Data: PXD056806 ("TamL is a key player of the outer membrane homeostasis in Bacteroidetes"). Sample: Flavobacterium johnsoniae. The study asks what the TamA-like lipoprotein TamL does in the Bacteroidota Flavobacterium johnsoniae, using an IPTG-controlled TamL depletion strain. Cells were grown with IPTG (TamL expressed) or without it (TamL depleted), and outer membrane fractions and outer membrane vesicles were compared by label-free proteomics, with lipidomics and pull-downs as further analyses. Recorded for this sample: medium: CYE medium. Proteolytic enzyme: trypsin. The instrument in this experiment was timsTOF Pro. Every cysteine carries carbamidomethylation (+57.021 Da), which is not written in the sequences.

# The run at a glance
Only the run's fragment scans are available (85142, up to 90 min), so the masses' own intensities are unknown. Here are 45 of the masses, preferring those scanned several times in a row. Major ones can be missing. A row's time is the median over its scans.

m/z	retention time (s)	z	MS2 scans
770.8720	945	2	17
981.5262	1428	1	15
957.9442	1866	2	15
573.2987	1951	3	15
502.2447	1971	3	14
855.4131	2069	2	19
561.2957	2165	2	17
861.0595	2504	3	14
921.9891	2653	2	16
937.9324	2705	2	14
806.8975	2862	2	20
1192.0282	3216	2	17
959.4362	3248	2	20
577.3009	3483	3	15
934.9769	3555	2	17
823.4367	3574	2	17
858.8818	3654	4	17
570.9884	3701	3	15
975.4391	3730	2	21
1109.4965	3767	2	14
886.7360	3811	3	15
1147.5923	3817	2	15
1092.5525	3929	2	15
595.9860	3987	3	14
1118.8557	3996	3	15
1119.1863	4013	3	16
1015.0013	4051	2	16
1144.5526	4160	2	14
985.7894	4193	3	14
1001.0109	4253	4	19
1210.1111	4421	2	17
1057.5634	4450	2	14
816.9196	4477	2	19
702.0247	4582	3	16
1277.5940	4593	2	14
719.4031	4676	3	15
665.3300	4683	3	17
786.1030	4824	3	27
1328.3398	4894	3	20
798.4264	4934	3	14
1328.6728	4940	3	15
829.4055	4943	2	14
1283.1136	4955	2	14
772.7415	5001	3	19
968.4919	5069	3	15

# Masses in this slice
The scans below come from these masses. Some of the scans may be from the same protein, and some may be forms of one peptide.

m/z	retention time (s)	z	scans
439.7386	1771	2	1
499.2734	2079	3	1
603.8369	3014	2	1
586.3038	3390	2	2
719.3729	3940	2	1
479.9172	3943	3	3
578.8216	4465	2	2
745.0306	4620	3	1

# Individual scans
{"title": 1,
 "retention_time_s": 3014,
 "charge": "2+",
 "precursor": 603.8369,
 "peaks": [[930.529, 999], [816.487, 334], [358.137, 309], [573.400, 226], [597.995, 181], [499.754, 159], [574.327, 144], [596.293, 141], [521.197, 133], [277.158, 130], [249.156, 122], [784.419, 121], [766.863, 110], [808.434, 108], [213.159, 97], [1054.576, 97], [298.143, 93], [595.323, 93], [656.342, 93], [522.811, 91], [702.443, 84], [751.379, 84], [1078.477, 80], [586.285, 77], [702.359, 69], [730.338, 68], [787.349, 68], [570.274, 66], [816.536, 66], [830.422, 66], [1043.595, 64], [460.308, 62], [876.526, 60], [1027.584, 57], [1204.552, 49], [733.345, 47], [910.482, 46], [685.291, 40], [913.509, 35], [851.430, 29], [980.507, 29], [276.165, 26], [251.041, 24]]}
Best candidate: YINNELVLTK - confident
Protein: Lipoprotein (SAMN05444388_101724, A0A1M5H6L9)
Annotation:
ion	m/z
int(LV)	213.159
b2	277.158
int(NNE)	358.137
y5	573.400
y6	702.443
b6-NH3	730.338
y7	816.487
y8-NH3	913.509
y8	930.529

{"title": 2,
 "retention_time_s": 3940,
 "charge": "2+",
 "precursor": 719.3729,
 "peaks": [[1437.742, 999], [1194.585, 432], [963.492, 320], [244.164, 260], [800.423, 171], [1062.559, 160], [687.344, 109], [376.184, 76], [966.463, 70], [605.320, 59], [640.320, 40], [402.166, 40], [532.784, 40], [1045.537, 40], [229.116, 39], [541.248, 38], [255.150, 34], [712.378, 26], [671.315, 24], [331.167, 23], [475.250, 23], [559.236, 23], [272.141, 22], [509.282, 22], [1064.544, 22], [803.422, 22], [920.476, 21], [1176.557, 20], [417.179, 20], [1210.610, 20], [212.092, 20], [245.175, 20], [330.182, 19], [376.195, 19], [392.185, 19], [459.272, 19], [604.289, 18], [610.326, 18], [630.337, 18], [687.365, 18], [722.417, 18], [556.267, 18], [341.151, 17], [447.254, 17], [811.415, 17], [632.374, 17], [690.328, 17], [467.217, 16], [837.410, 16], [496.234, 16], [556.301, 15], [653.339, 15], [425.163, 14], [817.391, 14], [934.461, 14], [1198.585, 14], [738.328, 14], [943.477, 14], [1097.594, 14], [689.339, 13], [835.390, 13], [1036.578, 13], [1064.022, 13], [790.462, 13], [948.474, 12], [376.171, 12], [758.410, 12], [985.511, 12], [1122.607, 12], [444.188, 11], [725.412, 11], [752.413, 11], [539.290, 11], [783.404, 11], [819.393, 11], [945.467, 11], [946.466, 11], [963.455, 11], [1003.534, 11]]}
Best candidate: DLFVYLGDRDPK - confident
Protein: SusC-like TonB-dependent receptor (Fjoh_4671, A5FAV4)
Annotation:
ion	m/z
b2	229.116
y2	244.164
b3	376.184
b4	475.250
y10(2+)	605.320
y11-NH3(2+)	653.339
y6	687.344
y7-NH3	783.404
y7	800.423
y8-H2O	945.467
y8-NH3	946.466
y8	963.492
y9-NH3	1045.537
y9	1062.559
b10-H2O	1176.557
b10	1194.585
precursor	1437.742

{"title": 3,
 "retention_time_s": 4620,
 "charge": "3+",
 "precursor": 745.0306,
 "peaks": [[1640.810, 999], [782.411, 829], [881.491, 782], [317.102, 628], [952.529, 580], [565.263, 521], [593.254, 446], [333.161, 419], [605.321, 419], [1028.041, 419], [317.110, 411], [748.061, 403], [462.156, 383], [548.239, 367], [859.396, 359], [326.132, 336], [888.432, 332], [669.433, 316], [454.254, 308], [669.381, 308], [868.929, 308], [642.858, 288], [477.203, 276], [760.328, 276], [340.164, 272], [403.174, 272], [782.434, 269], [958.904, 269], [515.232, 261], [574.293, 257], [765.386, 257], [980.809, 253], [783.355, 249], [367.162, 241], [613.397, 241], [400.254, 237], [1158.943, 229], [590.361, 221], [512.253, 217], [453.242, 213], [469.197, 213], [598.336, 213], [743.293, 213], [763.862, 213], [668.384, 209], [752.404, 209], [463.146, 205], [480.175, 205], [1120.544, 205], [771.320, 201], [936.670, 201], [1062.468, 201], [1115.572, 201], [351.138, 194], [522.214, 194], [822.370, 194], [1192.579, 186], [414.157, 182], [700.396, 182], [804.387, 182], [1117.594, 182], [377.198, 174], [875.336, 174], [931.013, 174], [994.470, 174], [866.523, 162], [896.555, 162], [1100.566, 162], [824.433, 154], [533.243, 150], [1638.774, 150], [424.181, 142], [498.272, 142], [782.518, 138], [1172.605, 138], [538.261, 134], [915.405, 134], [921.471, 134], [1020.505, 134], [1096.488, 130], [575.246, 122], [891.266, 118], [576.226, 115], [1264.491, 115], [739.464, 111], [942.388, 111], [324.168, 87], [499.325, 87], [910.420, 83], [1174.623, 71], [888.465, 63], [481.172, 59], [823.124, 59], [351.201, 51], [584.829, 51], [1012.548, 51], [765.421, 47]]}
Best candidate: DNSYLPNQEGYAVNAVFGFK - probable
Protein: SusC-like TonB-dependent receptor (Fjoh_4671, A5FAV4)
Annotation:
ion	m/z
b3	317.110
int(PNQ)	340.164
y3	351.201
b4-H2O	462.156
b4-NH3	463.146
b4	480.175
y4	498.272
a5	565.263
b5-H2O	575.246
b5-NH3	576.226
b5	593.254
y6	668.384
y14-NH3(2+)	763.862
y7-NH3	765.386
y7	782.411
y16-NH3(2+)	868.929
y8	881.491
y9	952.529
y10	1115.572
y11	1172.605
b11-NH3	1264.491
y15	1640.810

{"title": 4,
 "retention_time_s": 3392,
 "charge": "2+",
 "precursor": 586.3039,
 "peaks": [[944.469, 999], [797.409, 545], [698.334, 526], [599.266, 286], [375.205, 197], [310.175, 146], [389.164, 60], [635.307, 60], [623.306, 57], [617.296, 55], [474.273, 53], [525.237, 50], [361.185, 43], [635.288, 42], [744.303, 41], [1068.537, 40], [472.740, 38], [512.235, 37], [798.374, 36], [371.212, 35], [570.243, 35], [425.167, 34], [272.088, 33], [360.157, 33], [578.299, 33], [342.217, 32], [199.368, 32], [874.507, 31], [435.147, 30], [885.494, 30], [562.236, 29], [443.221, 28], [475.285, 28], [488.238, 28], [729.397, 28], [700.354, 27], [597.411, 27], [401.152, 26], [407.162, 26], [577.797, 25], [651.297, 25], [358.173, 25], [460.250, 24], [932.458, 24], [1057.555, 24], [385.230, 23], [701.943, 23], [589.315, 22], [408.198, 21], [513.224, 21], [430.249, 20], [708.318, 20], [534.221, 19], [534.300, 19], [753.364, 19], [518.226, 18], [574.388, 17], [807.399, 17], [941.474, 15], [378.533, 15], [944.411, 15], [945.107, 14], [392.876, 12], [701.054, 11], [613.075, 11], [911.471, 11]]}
Best candidate: NLFVVSSDYK - confident
Protein: SusC-like TonB-dependent receptor (Fjoh_4671, A5FAV4)
Annotation:
ion	m/z
y2	310.175
b3-NH3	358.173
b3	375.205
int(VSSD)	389.164
y8(2+)	472.740
b4	474.273
y4	512.235
precursor-NH3(2+)	577.797
precursor-NH3(2+)+i	578.299
y5	599.266
y6	698.334
b7-H2O	729.397
y7	797.409
y8	944.469
y9	1057.555

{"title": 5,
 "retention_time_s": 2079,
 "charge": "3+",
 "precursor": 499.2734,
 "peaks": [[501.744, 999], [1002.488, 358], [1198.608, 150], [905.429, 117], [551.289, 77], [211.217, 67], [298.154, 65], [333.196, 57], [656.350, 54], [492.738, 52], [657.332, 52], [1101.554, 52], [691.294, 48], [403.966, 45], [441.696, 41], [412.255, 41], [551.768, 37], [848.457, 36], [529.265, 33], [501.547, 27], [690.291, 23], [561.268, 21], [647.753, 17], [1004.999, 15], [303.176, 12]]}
Best candidate: AIIPVPSKEEQER - confident
Protein: Restriction modification system DNA specificity domain protein (Fjoh_4394, A5FBL2)
Annotation:
ion	m/z
int(VPSK)	412.255
y8-H2O(2+)	492.738
y8(2+)	501.744
y9(2+)	551.289
y4	561.268
y11(2+)	656.350
y7	905.429
y8	1002.488
y9	1101.554
y10	1198.608

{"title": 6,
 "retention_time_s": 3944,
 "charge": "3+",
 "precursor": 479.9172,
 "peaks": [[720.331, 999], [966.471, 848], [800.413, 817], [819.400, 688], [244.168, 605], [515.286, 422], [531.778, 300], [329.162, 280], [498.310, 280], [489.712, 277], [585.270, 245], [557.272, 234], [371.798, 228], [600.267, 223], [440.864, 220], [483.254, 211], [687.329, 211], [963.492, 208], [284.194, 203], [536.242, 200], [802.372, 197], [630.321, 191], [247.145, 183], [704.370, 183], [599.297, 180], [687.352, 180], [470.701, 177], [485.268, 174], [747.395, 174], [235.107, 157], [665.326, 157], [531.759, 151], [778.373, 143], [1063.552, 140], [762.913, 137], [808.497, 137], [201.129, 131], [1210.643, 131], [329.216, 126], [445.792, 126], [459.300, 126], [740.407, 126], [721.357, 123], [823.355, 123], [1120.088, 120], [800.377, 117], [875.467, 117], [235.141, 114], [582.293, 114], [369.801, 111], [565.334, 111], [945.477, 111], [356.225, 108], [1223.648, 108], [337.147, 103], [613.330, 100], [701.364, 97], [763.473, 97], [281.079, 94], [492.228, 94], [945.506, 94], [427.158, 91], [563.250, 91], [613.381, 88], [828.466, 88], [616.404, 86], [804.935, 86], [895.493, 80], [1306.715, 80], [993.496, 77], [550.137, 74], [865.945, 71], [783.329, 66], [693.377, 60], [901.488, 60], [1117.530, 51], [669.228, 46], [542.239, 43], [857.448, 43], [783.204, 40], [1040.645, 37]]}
Same neutral mass as scan 2, at another charge and at about the same time. The peaks in common include that scan's y2, y6, y7 and y8.
Best candidate: DLFVYLGDRDPK - confident
Protein: SusC-like TonB-dependent receptor (Fjoh_4671, A5FAV4)
Annotation:
ion	m/z
y2	244.168
y4	515.286
b9-NH3(2+)	531.759
y9(2+)	531.778
y5	630.321
y6	687.352
y7	800.413
y8-H2O	945.477
y8	963.492

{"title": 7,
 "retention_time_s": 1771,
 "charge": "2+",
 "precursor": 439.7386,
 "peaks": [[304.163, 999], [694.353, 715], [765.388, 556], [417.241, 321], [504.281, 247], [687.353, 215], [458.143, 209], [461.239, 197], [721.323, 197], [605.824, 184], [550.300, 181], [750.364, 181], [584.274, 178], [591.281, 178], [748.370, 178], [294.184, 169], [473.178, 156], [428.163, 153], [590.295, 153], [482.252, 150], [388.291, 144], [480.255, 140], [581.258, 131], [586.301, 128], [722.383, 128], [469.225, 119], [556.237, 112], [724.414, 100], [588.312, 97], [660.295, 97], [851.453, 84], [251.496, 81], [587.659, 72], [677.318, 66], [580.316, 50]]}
Best candidate: unknown

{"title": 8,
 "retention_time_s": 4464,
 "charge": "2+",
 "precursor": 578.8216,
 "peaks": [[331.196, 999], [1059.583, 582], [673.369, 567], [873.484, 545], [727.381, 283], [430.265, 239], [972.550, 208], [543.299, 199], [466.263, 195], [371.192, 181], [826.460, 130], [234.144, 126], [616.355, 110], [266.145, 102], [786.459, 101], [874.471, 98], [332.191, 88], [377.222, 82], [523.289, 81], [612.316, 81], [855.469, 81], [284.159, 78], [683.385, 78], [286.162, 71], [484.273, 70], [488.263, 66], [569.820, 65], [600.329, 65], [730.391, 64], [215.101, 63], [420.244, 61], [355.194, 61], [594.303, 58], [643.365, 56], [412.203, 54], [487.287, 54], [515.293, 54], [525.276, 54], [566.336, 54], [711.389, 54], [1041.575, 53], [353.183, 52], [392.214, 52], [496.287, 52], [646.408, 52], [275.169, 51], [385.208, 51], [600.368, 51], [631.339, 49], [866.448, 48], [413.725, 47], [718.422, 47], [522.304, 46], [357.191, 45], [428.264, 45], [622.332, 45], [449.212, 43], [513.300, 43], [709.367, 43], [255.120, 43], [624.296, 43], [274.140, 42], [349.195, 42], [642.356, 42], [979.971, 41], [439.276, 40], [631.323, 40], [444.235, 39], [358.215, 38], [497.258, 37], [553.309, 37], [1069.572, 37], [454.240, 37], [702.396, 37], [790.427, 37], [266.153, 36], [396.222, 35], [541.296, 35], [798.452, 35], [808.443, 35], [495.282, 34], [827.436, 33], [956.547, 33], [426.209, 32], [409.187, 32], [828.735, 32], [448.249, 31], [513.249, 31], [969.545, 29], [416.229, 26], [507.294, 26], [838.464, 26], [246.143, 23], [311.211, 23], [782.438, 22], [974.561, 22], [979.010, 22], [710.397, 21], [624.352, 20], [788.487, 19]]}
Best candidate: FESHLIVPSK - likely
Protein: Esterase (BKM63_02045, A0A1J7BZG0), if the peptide is right
Annotation:
ion	m/z
y2	234.144
int(VPS)	284.159
y3	331.196
b7(2+)	413.725
y4	430.265
y9-H2O(2+)	496.287
precursor-H2O(2+)	569.820
b6-H2O	709.367
b6	727.381
b7-H2O	808.443

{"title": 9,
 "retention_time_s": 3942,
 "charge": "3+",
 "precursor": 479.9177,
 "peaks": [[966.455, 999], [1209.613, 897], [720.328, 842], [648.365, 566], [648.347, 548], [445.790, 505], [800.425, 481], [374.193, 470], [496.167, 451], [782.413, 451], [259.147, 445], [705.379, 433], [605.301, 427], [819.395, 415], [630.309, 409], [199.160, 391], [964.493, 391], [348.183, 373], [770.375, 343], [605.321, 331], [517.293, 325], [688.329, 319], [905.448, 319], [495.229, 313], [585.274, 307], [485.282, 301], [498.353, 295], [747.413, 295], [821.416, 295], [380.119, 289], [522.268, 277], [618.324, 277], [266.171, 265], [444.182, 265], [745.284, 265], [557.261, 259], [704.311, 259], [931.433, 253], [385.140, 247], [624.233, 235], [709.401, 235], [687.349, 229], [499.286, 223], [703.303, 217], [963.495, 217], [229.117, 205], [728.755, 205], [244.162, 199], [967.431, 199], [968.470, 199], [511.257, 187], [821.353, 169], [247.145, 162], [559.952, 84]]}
Same neutral mass as scan 2, at another charge and at about the same time. Shared peaks include scan 2's b2, y2, y6, y7, y8 and y10(2+).
Best candidate: DLFVYLGDRDPK - confident
Protein: SusC-like TonB-dependent receptor (Fjoh_4671, A5FAV4)
Annotation:
ion	m/z
b2	229.117
y2	244.162
int(GDRD)	444.182
y10(2+)	605.321
y5	630.309
y6	687.349
y7-H2O	782.413
y7	800.425
b8-H2O	905.448
y8	963.495
y10	1209.613

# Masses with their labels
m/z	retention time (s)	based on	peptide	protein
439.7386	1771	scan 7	unlabelled	-
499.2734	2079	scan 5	AIIPVPSKEEQER	Restriction modification system DNA specificity domain protein (A5FBL2)
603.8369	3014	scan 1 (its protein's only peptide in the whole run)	YINNELVLTK	Lipoprotein (A0A1M5H6L9) (rests on one peptide)
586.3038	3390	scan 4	NLFVVSSDYK	SusC-like TonB-dependent receptor (A5FAV4)
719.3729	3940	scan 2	DLFVYLGDRDPK	SusC-like TonB-dependent receptor (A5FAV4)
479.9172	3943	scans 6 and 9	DLFVYLGDRDPK	SusC-like TonB-dependent receptor (A5FAV4)
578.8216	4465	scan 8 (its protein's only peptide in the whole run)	FESHLIVPSK (uncertain)	Esterase (A0A1J7BZG0), if the peptide is right (rests on one peptide)
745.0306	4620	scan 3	DNSYLPNQEGYAVNAVFGFK	SusC-like TonB-dependent receptor (A5FAV4)

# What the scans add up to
- Scans 2, 3, 4, 6 and 9: 3 peptides of SusC-like TonB-dependent receptor (Fjoh_4671, A5FAV4). These scans cover residues 857-876, 927-938 and 1074-1083 of its 1111 residues.